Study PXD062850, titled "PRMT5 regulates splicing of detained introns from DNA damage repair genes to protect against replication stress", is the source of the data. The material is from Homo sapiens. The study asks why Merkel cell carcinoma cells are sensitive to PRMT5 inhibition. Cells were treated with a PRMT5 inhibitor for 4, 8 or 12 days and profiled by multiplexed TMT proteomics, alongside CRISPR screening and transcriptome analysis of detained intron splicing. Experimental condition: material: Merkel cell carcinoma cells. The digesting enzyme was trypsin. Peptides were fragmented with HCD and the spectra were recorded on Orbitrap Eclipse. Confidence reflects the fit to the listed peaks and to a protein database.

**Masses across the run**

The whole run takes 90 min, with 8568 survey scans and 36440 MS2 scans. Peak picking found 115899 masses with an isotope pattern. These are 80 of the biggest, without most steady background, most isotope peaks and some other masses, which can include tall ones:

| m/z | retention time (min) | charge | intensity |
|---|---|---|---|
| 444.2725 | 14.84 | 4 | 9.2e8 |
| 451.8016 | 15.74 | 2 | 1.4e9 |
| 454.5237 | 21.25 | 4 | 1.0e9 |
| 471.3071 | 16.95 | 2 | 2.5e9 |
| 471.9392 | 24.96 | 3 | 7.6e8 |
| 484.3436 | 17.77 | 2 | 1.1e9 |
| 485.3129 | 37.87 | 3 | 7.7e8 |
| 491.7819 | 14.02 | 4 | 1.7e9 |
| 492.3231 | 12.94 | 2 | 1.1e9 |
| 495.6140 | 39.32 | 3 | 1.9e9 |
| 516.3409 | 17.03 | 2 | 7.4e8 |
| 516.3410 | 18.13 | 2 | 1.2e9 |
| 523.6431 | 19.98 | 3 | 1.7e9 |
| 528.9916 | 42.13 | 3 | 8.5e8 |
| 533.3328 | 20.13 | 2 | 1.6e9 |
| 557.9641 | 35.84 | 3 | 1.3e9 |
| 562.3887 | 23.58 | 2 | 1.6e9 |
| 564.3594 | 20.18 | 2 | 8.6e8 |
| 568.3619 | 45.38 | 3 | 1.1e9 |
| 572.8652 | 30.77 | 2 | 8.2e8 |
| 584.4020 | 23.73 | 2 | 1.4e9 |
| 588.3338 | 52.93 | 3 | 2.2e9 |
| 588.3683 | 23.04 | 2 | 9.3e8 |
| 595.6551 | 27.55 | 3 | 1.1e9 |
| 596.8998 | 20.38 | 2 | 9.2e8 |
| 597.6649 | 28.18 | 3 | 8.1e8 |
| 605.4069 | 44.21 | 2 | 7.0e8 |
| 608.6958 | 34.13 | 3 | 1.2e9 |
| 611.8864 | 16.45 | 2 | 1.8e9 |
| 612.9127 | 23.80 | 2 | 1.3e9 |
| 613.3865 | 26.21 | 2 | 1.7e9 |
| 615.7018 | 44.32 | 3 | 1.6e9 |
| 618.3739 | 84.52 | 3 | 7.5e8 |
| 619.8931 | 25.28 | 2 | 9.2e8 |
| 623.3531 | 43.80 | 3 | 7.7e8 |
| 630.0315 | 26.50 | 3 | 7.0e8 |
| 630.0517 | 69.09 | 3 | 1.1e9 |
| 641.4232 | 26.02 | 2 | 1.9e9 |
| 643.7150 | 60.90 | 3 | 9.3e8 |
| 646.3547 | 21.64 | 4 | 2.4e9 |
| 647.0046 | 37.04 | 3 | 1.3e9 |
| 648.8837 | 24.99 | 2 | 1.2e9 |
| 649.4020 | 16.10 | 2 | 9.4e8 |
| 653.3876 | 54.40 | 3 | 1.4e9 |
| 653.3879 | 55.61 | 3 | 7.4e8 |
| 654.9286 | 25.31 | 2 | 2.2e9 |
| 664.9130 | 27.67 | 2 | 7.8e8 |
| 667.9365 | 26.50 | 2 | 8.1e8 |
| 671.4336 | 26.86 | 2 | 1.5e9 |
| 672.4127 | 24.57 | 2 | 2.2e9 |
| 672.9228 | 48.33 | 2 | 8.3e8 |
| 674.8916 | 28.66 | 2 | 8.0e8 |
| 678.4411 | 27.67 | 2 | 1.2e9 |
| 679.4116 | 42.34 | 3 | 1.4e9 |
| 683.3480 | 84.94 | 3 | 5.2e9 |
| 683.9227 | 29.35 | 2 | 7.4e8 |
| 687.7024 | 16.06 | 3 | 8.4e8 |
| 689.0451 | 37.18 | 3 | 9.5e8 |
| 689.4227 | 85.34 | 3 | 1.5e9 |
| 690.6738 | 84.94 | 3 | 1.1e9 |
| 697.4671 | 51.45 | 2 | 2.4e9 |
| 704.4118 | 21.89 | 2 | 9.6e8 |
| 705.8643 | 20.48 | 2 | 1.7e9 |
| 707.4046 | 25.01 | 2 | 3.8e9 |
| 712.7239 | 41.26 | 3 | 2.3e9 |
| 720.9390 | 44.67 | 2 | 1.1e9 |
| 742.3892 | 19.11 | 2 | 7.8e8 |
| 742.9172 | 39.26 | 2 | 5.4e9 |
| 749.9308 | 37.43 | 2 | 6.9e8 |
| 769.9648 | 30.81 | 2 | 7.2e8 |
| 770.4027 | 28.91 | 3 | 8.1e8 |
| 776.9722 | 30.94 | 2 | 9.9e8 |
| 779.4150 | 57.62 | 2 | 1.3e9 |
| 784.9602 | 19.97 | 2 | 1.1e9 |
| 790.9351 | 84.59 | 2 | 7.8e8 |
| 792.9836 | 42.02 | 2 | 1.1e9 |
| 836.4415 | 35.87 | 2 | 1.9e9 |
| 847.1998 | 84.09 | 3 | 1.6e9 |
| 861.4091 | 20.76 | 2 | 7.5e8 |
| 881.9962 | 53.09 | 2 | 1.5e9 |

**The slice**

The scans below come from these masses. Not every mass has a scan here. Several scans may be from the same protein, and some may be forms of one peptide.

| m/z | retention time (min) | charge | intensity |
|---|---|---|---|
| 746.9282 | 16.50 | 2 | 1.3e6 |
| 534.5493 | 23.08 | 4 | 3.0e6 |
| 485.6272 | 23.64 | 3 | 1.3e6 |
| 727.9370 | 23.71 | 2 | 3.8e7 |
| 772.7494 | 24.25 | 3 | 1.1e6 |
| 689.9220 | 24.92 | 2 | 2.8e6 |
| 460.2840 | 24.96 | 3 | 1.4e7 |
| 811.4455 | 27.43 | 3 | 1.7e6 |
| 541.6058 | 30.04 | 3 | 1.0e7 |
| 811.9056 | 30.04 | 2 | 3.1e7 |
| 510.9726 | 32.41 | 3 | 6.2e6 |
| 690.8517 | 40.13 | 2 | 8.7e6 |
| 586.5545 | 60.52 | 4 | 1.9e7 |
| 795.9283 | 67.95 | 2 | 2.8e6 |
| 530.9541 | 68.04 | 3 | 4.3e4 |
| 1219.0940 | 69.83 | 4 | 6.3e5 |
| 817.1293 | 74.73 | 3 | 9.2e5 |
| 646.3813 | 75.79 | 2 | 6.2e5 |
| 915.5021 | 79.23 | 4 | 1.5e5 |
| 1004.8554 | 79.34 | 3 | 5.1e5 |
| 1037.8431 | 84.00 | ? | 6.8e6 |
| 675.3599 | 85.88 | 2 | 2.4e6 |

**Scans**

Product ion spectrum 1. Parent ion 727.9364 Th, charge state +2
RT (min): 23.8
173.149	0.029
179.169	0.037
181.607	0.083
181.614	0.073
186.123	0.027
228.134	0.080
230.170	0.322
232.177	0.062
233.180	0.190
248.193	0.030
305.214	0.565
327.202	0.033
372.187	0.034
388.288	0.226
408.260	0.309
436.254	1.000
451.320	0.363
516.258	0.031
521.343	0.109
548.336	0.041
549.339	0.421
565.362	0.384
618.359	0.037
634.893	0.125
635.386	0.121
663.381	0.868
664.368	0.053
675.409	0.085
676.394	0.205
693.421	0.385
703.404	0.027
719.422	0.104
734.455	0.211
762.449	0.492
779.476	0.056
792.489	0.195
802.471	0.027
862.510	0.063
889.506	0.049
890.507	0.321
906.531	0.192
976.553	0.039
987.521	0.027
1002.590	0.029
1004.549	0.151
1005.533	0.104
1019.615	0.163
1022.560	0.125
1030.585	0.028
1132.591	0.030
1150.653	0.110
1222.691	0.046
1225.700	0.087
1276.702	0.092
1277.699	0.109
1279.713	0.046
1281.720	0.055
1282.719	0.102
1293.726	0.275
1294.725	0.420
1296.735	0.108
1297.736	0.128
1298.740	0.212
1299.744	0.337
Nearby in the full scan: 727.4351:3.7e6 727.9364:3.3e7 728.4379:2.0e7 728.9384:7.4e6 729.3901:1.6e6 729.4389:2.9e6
What it could be: {"[TMTpro]-MLNVQNK[TMTpro]": "99%"}
Peak labels:
436.254 → b1
663.381 → b3
305.214 → intact tag
762.449 → b4
549.339 → b2
693.421 → y3
565.362 → y2
451.320 → y1
890.507 → b5
408.260 → a1
734.455 → a4
676.394 → y3-NH3
792.489 → y4
906.531 → y5
1019.615 → y6
1004.549 → b6
635.386 → a3
521.343 → a2
719.422 → prec-NH3²⁺
675.409 → y3-H2O
228.134 → int LN
862.510 → a5
889.506 → y5-NH3
548.336 → y2-NH3
976.553 → a6
327.202 → int LNV
1002.590 → y6-NH3
987.521 → b6-NH3

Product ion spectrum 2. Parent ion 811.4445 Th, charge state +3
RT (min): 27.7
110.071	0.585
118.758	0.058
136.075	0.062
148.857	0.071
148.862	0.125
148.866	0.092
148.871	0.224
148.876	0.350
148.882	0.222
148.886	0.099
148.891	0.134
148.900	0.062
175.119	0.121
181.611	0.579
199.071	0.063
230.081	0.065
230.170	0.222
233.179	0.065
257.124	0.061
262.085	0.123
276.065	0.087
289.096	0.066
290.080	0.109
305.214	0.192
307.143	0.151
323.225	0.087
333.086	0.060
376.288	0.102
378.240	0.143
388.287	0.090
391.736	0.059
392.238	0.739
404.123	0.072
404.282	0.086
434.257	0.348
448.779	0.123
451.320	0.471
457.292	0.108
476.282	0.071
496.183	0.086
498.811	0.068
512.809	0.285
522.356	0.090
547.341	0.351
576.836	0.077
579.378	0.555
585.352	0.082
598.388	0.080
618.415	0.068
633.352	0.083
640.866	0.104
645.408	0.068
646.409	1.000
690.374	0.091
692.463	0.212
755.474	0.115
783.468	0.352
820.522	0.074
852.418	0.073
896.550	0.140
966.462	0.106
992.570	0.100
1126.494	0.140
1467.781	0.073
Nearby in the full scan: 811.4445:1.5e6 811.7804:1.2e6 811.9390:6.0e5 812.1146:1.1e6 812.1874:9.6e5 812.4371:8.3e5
What it could be: {"[TMTpro]-EIVHIQAGQC[Carbamidomethyl]GN[Deamidated]QIGAK[TMTpro]": "50%", "[TMTpro]-EIVHLQAGQC[Carbamidomethyl]GN[Deamidated]QIGAK[TMTpro]": "50%"}
The sequence fits with Ile and with Leu.
Peak labels (best match):
646.409 → b3
392.238 → b4²⁺
110.071 → imm. H
579.378 → y3
451.320 → y1
783.468 → b4
547.341 → b2
434.257 → b1
512.809 → b6²⁺
692.463 → y4
305.214 → intact tag
896.550 → b5
448.779 → b5²⁺
755.474 → a4
640.866 → b9²⁺
992.570 → y7
522.356 → y2
576.836 → b8²⁺
820.522 → y5
618.415 → a3
289.096 → int QC[Carbamidomethyl]
257.124 → int QAG
333.086 → int C[Carbamidomethyl]GN[Deamidated]

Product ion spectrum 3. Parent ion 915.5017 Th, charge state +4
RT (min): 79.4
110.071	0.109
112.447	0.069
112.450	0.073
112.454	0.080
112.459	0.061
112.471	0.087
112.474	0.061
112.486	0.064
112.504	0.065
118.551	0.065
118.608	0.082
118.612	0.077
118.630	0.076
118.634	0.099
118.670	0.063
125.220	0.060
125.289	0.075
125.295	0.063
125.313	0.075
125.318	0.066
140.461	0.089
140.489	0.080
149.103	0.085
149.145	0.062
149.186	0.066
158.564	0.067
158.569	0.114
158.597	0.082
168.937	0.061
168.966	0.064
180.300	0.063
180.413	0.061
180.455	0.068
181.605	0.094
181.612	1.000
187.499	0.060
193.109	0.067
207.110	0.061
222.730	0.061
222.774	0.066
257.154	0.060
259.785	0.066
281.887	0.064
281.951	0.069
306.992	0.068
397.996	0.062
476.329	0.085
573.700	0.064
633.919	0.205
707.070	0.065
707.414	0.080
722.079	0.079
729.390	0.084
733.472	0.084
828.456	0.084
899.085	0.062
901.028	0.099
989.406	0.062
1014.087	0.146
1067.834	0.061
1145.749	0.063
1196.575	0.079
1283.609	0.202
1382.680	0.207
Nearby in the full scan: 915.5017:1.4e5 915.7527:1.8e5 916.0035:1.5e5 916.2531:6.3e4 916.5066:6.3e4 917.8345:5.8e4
What it could be: {"[TMTpro]-TLK[TMTpro]LTTPTYGDLNHLVSATMSGVTTC[Carbamidomethyl]LR": "90%"}
Peak labels:
1382.680 → y13
633.919 → b6²⁺
1283.609 → y12
1014.087 → b13²⁺
110.071 → imm. H
476.329 → b3²⁺
722.079 → b14³⁺
1196.575 → y11

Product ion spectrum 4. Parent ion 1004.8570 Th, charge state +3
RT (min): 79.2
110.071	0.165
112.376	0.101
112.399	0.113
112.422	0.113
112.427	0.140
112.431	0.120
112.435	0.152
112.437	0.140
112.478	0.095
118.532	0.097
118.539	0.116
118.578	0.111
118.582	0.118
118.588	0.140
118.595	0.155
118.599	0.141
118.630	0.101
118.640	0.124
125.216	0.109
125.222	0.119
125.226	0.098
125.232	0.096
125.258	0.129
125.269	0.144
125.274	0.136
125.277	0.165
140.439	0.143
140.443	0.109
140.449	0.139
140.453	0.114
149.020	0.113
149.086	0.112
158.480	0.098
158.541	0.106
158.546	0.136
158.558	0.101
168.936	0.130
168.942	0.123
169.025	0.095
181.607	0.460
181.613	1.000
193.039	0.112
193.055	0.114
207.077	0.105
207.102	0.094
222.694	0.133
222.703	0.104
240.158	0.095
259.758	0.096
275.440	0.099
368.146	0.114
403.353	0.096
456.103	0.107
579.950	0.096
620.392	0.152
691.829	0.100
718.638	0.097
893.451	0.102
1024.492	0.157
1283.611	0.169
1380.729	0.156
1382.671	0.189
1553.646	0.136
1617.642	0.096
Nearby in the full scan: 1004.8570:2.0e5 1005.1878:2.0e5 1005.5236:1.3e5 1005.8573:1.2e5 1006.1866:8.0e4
What it could be: {"[TMTpro]-LTTPTYGDLNHLVSATMSGVTTC[Carbamidomethyl]LR": "90%"}
Peak labels:
1382.671 → y13
1283.611 → y12
110.071 → imm. H
1024.492 → y9
1380.729 → b10
620.392 → b3
893.451 → y8
691.829 → y13²⁺

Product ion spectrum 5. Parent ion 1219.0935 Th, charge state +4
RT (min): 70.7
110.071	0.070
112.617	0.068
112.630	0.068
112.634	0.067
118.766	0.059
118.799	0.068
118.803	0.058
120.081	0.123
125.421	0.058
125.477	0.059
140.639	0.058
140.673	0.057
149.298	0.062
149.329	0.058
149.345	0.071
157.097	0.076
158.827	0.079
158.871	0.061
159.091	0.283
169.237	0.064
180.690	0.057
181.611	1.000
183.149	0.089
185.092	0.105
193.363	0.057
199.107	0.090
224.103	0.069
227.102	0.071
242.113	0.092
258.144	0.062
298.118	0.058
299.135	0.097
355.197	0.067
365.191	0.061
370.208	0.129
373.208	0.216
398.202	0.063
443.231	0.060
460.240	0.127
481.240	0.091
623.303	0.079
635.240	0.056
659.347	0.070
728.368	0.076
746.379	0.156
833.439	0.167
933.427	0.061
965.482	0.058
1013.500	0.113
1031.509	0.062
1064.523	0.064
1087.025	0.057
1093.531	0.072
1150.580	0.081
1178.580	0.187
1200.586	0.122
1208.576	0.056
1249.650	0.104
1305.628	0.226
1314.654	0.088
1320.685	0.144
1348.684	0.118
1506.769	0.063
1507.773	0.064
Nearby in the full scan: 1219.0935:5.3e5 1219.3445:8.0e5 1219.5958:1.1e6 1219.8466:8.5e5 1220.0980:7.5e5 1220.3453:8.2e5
What it could be: not identified

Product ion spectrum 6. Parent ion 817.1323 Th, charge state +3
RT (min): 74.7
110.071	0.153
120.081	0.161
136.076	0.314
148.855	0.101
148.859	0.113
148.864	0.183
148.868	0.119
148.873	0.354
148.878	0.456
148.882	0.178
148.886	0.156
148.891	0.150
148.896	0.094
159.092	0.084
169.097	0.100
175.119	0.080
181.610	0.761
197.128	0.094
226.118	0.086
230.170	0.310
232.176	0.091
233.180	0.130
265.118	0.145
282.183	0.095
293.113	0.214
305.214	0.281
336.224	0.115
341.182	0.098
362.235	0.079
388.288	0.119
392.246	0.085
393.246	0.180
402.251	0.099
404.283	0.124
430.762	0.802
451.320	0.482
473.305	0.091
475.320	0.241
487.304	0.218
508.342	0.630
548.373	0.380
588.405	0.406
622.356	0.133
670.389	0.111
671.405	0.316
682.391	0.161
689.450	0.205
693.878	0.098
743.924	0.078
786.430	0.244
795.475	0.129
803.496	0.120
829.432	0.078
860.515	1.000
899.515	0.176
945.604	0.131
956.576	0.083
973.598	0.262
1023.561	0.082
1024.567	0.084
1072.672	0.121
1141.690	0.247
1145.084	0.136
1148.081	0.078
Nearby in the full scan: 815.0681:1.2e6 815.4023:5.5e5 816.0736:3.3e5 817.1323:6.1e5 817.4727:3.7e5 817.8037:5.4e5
What it could be: {"[TMTpro]-GILTNGLVSVYELDYGK[TMTpro]": "99%"}
Peak labels:
860.515 → b6
508.342 → y2
451.320 → y1
588.405 → b3
671.405 → y3
136.076 → imm. Y
305.214 → intact tag
973.598 → b7
1141.690 → b9-H2O
786.430 → y4
475.320 → b2
689.450 → b4
899.515 → y5
945.604 → a7
1072.672 → b8
803.496 → b5
956.576 → b7-NH3
362.235 → b1

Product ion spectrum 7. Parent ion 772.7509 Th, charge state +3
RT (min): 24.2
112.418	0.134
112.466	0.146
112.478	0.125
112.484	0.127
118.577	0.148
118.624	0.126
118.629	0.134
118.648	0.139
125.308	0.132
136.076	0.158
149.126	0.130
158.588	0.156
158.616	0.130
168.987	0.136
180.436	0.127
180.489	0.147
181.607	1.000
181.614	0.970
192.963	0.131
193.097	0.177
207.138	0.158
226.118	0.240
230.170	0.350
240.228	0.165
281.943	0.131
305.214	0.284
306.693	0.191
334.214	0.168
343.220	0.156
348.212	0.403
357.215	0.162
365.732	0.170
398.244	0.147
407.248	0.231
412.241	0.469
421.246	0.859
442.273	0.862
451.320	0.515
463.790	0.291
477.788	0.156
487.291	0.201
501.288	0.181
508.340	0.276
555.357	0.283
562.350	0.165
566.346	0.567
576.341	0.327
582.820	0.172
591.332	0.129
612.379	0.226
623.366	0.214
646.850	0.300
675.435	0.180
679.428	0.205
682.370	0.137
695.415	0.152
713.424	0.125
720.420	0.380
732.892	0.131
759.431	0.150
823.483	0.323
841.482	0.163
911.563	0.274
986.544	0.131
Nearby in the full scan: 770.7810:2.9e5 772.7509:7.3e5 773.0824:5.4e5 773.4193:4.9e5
What it could be: {"[TMTpro]-HIGTQISSDSYGSIDK[TMTpro]": "99%"}
Peak labels:
442.273 → b1
421.246 → b5²⁺
566.346 → y2
451.320 → y1
412.241 → y5²⁺
348.212 → b4-H2O²⁺
823.483 → y5
305.214 → intact tag
555.357 → b2
612.379 → b3
679.428 → y3
306.693 → b3²⁺
841.482 → b5
357.215 → b4²⁺
136.076 → imm. Y
477.788 → b6²⁺
695.415 → b4-H2O
986.544 → y6
713.424 → b4

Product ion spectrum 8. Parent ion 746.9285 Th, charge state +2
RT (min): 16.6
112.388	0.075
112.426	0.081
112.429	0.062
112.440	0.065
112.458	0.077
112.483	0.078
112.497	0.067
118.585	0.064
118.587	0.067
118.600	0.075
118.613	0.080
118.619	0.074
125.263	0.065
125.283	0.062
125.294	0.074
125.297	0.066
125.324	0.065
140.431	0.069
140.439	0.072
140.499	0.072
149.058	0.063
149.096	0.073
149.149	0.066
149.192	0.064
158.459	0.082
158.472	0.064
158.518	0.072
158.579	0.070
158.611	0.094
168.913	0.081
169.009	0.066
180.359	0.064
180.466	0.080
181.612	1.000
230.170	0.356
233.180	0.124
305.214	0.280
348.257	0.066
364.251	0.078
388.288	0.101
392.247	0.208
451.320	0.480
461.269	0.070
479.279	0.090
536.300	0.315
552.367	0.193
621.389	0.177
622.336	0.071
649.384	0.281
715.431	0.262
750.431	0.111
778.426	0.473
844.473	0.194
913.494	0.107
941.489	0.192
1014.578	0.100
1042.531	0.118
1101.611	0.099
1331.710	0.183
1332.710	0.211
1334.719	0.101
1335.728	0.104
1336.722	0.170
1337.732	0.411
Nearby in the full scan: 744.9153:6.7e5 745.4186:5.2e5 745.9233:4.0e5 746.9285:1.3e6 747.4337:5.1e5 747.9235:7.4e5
What it could be: {"[TMTpro]-SSGIEYTK[TMTpro]": "99%"}
Peak labels:
451.320 → y1
778.426 → b5
536.300 → b3
649.384 → b4
305.214 → intact tag
715.431 → y3
392.247 → b1
844.473 → y4
552.367 → y2
941.489 → b6
621.389 → a4
1042.531 → b7
750.431 → a5
913.494 → a6
1014.578 → y6
1101.611 → y7
479.279 → b2
364.251 → a1
461.269 → b2-H2O

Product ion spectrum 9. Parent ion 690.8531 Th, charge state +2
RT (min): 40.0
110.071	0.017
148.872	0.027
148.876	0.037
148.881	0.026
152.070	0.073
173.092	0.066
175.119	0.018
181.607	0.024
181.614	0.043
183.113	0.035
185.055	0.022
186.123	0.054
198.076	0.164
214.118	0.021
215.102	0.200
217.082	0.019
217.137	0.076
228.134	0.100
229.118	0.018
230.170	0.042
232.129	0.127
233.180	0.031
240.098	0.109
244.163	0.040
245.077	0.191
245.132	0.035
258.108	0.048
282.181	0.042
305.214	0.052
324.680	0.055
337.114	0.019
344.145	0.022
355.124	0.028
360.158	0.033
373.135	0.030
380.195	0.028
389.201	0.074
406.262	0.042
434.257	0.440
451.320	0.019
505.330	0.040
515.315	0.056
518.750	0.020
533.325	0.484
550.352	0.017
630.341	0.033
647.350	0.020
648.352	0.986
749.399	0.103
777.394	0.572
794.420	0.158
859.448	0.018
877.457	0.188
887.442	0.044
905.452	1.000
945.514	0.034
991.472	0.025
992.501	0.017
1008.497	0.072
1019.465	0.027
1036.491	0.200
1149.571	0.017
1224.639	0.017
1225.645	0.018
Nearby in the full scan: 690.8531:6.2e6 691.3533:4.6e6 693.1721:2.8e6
What it could be: {"[TMTpro]-EVDEQMLNV": "99%"}
Peak labels:
905.452 → b5
648.352 → b3
777.394 → b4
533.325 → b2
434.257 → b1
215.102 → y2-NH3
1036.491 → b6
245.077 → int DE
877.457 → a5
232.129 → y2
240.098 → int EQ-H2O
749.399 → a4
228.134 → int LN
217.137 → int ML-CO
1008.497 → a6
515.315 → b2-H2O
305.214 → intact tag
258.108 → int EQ
887.442 → b5-H2O
406.262 → a1
505.330 → a2
245.132 → int ML
630.341 → b3-H2O
373.135 → int DEQ
355.124 → int DEQ-H2O
1019.465 → b6-NH3
344.145 → int VDE
214.118 → y2-H2O
217.082 → int DE-CO
1149.571 → b7

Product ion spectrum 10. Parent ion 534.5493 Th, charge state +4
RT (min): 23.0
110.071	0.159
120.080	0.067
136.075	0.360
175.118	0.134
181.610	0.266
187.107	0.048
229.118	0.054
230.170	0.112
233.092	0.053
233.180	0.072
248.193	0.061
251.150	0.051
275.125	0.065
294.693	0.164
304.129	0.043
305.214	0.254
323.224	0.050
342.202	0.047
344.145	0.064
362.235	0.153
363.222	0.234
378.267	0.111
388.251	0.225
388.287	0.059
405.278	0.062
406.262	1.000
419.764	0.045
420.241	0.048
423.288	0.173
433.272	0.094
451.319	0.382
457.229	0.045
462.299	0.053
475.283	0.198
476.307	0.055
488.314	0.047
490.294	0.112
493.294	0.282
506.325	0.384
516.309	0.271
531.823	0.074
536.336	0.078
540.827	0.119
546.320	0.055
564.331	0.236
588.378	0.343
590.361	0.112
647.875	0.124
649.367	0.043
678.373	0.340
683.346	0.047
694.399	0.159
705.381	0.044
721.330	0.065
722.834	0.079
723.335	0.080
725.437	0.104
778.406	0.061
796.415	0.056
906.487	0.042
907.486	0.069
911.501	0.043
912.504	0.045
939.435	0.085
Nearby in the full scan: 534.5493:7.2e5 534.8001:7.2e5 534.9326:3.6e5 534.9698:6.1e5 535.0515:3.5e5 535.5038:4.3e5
What it could be: {"[TMTpro]-TSANYDVELLHHK[TMTpro]": "99%"}
Peak labels:
406.262 → b1
451.319 → y1
136.075 → imm. Y
588.378 → y2
678.373 → b4
493.294 → b2
305.214 → intact tag
564.331 → b3
363.222 → y3²⁺
475.283 → b2-H2O
294.693 → y2²⁺
110.071 → imm. H
647.875 → y8²⁺
540.827 → y6²⁺
590.361 → y7²⁺
378.267 → a1
725.437 → y3
939.435 → b6-NH3
536.336 → a3
531.823 → y6-H2O²⁺
275.125 → int HH
344.145 → int DVE
546.320 → b3-H2O
476.307 → y5²⁺
229.118 → int VE
251.150 → int LH
342.202 → int VEL
419.764 → y4²⁺
457.229 → int DVEL

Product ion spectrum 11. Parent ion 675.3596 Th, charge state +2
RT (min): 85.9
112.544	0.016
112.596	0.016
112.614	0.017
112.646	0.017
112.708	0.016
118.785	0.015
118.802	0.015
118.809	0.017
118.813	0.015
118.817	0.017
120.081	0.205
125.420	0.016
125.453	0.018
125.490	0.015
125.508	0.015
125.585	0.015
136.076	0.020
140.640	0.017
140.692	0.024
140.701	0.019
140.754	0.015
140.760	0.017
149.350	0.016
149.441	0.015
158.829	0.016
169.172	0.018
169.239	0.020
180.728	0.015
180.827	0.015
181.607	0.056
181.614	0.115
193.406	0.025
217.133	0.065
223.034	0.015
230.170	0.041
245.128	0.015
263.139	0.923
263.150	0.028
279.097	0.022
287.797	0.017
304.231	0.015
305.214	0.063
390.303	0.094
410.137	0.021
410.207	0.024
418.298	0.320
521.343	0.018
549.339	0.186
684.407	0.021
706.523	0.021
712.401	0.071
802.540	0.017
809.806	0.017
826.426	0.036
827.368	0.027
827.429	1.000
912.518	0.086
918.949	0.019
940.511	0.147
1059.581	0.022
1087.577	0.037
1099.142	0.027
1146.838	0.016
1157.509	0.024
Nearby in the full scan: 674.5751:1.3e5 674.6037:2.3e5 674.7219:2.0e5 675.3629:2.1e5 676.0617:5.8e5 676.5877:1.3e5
What it could be: {"[TMTpro]-IMYDIFPF": "98%"}
Peak labels:
827.429 → b4
263.139 → y2
418.298 → b1
120.081 → imm. F
549.339 → b2
940.511 → b5
390.303 → a1
912.518 → a5
712.401 → b3
305.214 → intact tag
1087.577 → b6
410.207 → y3
279.097 → int YD
1059.581 → a6
410.137 → int MYD
684.407 → a3
136.076 → imm. Y
521.343 → a2
245.128 → y2-H2O

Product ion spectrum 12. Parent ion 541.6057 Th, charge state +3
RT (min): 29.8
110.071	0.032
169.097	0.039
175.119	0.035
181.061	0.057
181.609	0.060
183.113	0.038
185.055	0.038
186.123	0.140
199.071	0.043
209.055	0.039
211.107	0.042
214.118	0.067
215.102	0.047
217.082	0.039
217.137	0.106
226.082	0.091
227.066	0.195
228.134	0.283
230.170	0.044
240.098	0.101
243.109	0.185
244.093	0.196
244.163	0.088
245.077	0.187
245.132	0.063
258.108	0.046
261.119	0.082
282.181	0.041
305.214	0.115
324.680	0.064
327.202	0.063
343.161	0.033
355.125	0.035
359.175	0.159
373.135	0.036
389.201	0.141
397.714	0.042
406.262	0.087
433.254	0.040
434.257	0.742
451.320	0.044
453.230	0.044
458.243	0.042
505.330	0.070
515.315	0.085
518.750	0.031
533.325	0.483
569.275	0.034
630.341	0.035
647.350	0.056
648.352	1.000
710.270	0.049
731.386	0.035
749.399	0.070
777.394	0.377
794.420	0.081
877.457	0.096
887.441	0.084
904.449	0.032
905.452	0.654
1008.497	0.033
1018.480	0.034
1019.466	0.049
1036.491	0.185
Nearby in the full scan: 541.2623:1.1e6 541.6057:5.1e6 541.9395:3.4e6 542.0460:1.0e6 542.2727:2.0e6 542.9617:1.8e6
Against scan 9, the neutral mass is about 242.10 Da heavier. Recurring here: scan 9's b1, b2, b3, b4, b5 and b6.
What it could be: {"[TMTpro]-EVDEQMLNVQN": "99%"}
Peak labels:
648.352 → b3
434.257 → b1
905.452 → b5
533.325 → b2
777.394 → b4
228.134 → int LN
244.093 → y2-NH3
227.066 → int DE-H2O
245.077 → int DE
1036.491 → b6
243.109 → y2-H2O
359.175 → int MLN
186.123 → int NV-CO
305.214 → intact tag
217.137 → int ML-CO
240.098 → int EQ-H2O
877.457 → a5
406.262 → a1
515.315 → b2-H2O
887.441 → b5-H2O
261.119 → y2
749.399 → a4
505.330 → a2
214.118 → int NV
327.202 → int LNV
245.132 → int ML
1019.466 → b6-NH3
215.102 → int VD
258.108 → int EQ
458.243 → int MLNV
217.082 → int DE-CO
373.135 → int DEQ
355.125 → int DEQ-H2O
630.341 → b3-H2O
1018.480 → b6-H2O
1008.497 → a6
343.161 → y3-NH3

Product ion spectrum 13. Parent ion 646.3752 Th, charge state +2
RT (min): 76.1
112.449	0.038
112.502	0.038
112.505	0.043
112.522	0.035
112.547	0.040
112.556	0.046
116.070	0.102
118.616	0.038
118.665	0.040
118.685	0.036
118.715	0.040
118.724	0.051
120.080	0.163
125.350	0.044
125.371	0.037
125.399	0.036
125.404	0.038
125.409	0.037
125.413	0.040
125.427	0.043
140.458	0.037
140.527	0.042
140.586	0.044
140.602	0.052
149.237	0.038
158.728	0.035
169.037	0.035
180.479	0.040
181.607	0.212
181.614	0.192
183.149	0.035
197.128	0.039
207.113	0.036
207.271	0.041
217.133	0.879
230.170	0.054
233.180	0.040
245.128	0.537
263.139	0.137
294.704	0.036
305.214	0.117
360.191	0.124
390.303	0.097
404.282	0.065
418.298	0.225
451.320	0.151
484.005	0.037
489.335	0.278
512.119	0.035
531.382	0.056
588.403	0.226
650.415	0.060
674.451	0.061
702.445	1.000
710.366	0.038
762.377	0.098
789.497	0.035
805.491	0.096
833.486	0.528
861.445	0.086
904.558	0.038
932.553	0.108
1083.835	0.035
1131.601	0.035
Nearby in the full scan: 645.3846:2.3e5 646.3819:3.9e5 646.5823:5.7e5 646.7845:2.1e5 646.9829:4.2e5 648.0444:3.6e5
What it could be: {"[TMTpro]-LAVNMVPFP": "99%"}
Peak labels:
702.445 → b4
245.128 → y2-H2O
833.486 → b5
489.335 → b2
588.403 → b3
418.298 → b1
120.080 → imm. F
263.139 → y2
360.191 → y3
305.214 → intact tag
932.553 → b6
116.070 → y1
390.303 → a1
805.491 → a5
674.451 → a4
197.128 → int VP
904.558 → a6

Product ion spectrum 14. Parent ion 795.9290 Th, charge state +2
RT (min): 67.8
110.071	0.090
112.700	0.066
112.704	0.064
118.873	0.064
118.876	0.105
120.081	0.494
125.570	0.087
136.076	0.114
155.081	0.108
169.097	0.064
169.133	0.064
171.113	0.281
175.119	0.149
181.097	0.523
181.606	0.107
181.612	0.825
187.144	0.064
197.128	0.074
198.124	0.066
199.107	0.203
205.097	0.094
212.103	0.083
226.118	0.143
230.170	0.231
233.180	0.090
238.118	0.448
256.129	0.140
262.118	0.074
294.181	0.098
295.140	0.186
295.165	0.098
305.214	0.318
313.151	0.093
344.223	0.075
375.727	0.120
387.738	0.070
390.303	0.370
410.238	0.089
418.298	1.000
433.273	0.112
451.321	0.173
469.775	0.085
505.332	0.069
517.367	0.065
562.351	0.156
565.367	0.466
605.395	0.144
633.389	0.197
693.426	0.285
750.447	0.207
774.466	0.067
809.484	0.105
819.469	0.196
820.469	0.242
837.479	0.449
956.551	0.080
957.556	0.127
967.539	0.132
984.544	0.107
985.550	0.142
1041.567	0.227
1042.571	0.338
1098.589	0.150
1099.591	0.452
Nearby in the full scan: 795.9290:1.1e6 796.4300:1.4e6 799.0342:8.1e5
What it could be: {"[TMTpro]-IFQGSFGGPTLY": "99%"}
Peak labels:
418.298 → b1
120.081 → imm. F
565.367 → b2
837.479 → b5
238.118 → int GPT-H2O
390.303 → a1
305.214 → intact tag
693.426 → b3
1041.567 → b7
750.447 → b4
819.469 → b5-H2O
1098.589 → b8
256.129 → int GPT
136.076 → imm. Y
984.544 → b6
809.484 → a5
295.165 → y2
313.151 → int GGPT
212.103 → int GGP
956.551 → a6
262.118 → int FGG

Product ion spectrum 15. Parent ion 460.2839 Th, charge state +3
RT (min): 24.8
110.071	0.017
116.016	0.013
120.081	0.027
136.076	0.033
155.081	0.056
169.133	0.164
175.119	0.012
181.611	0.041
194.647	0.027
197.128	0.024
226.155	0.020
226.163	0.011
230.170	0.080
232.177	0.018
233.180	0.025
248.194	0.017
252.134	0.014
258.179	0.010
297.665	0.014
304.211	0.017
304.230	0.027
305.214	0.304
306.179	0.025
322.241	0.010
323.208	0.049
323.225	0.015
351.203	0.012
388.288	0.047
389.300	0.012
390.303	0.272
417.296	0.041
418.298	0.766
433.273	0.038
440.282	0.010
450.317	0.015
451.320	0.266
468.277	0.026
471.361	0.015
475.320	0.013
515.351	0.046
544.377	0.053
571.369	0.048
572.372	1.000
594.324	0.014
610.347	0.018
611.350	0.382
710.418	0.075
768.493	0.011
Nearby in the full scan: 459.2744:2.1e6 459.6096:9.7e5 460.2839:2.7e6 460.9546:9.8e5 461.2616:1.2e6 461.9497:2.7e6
What it could be: {"[TMTpro]-IPGPVC[Carbamidomethyl]K[TMTpro]": "99%"}
Peak labels:
572.372 → b3
418.298 → b1
611.350 → y2
305.214 → intact tag
390.303 → a1
451.320 → y1
169.133 → int PV-CO
710.418 → y3
155.081 → int PG
544.377 → a3
515.351 → b2
306.179 → y2²⁺
197.128 → int PV
252.134 → int PGP
594.324 → y2-NH3
297.665 → y2-NH3²⁺
351.203 → int PGPV
226.163 → y1²⁺
768.493 → b5

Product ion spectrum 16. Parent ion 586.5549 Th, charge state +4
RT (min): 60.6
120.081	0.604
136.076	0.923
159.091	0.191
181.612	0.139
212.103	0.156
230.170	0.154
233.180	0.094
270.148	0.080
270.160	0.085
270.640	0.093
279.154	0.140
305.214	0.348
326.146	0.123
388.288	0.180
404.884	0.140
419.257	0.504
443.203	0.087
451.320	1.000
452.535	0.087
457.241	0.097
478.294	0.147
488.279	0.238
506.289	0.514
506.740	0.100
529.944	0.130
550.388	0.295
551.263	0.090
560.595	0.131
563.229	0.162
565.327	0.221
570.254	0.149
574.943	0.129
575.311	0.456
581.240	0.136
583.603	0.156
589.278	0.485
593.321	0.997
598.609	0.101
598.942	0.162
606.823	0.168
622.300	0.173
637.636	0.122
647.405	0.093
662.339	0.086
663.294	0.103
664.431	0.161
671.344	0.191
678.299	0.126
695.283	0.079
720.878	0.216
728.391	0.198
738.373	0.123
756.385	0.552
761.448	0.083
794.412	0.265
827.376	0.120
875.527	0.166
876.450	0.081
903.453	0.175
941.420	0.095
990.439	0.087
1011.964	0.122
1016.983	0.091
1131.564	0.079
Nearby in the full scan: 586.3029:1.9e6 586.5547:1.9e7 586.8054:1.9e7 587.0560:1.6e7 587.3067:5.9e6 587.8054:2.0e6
What it could be: unidentified

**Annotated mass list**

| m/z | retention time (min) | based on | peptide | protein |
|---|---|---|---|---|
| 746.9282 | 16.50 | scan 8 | [TMTpro]-SSGIEYTK[TMTpro] | ICE1 |
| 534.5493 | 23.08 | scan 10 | [TMTpro]-TSANYDVELLHHK[TMTpro] | INTS13 |
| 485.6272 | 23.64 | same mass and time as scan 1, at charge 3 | [TMTpro]-MLNVQNK[TMTpro] | TUBB (or a close relative) |
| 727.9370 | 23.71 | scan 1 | [TMTpro]-MLNVQNK[TMTpro] | TUBB (or a close relative) |
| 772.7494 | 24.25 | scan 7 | [TMTpro]-HIGTQISSDSYGSIDK[TMTpro] | ICE1 |
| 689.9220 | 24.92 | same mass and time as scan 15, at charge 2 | [TMTpro]-IPGPVC[Carbamidomethyl]K[TMTpro] | BRIX1 |
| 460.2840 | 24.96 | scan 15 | [TMTpro]-IPGPVC[Carbamidomethyl]K[TMTpro] | BRIX1 |
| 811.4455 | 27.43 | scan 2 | [TMTpro]-EIVHIQAGQC[Carbamidomethyl]GN[Deamidated]QIGAK[TMTpro] (I or L uncertain) | TUBB (or a close relative) |
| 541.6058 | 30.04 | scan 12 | [TMTpro]-EVDEQMLNVQN | TUBB (or a close relative) |
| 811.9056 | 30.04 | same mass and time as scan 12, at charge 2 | [TMTpro]-EVDEQMLNVQN | TUBB (or a close relative) |
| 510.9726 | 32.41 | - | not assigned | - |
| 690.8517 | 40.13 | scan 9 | [TMTpro]-EVDEQMLNV | TUBB (or a close relative) |
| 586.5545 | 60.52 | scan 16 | not assigned | - |
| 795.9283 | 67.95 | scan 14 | [TMTpro]-IFQGSFGGPTLY | BRIX1 |
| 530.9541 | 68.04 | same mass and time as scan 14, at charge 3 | [TMTpro]-IFQGSFGGPTLY | BRIX1 |
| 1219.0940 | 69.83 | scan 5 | not assigned | - |
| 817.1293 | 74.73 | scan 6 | [TMTpro]-GILTNGLVSVYELDYGK[TMTpro] | TDRD7 |
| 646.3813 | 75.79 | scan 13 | [TMTpro]-LAVNMVPFP | TUBB (or a close relative) |
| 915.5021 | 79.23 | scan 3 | [TMTpro]-TLK[TMTpro]LTTPTYGDLNHLVSATMSGVTTC[Carbamidomethyl]LR | TUBB (or a close relative) |
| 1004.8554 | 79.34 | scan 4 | [TMTpro]-LTTPTYGDLNHLVSATMSGVTTC[Carbamidomethyl]LR | TUBB (or a close relative) |
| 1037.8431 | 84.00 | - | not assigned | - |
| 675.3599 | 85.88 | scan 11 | [TMTpro]-IMYDIFPF | INTS13 |

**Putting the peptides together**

- Scans 1, 2, 3, 4, 9, 12 and 13: 7 peptides of Tubulin beta chain (TUBB, P07437). These scans cover residues 3-19, 214-241, 253-261 and 325-336 of its 444 residues. Each could also come from a close relative.
- Scans 7 and 8: 2 peptides of Little elongation complex subunit 1 (ICE1, Q9Y2F5). These scans cover residues 186-201 and 720-727 of its 2266 residues.
- Scans 10 and 11: 2 peptides of Integrator complex subunit 13 (INTS13, Q9NVM9). These scans cover residues 65-72 and 275-287 of its 706 residues.
- Scans 14 and 15: 2 peptides of Ribosome biogenesis protein BRX1 homolog (BRIX1, Q8TDN6). These scans cover residues 47-53 and 243-254 of its 353 residues.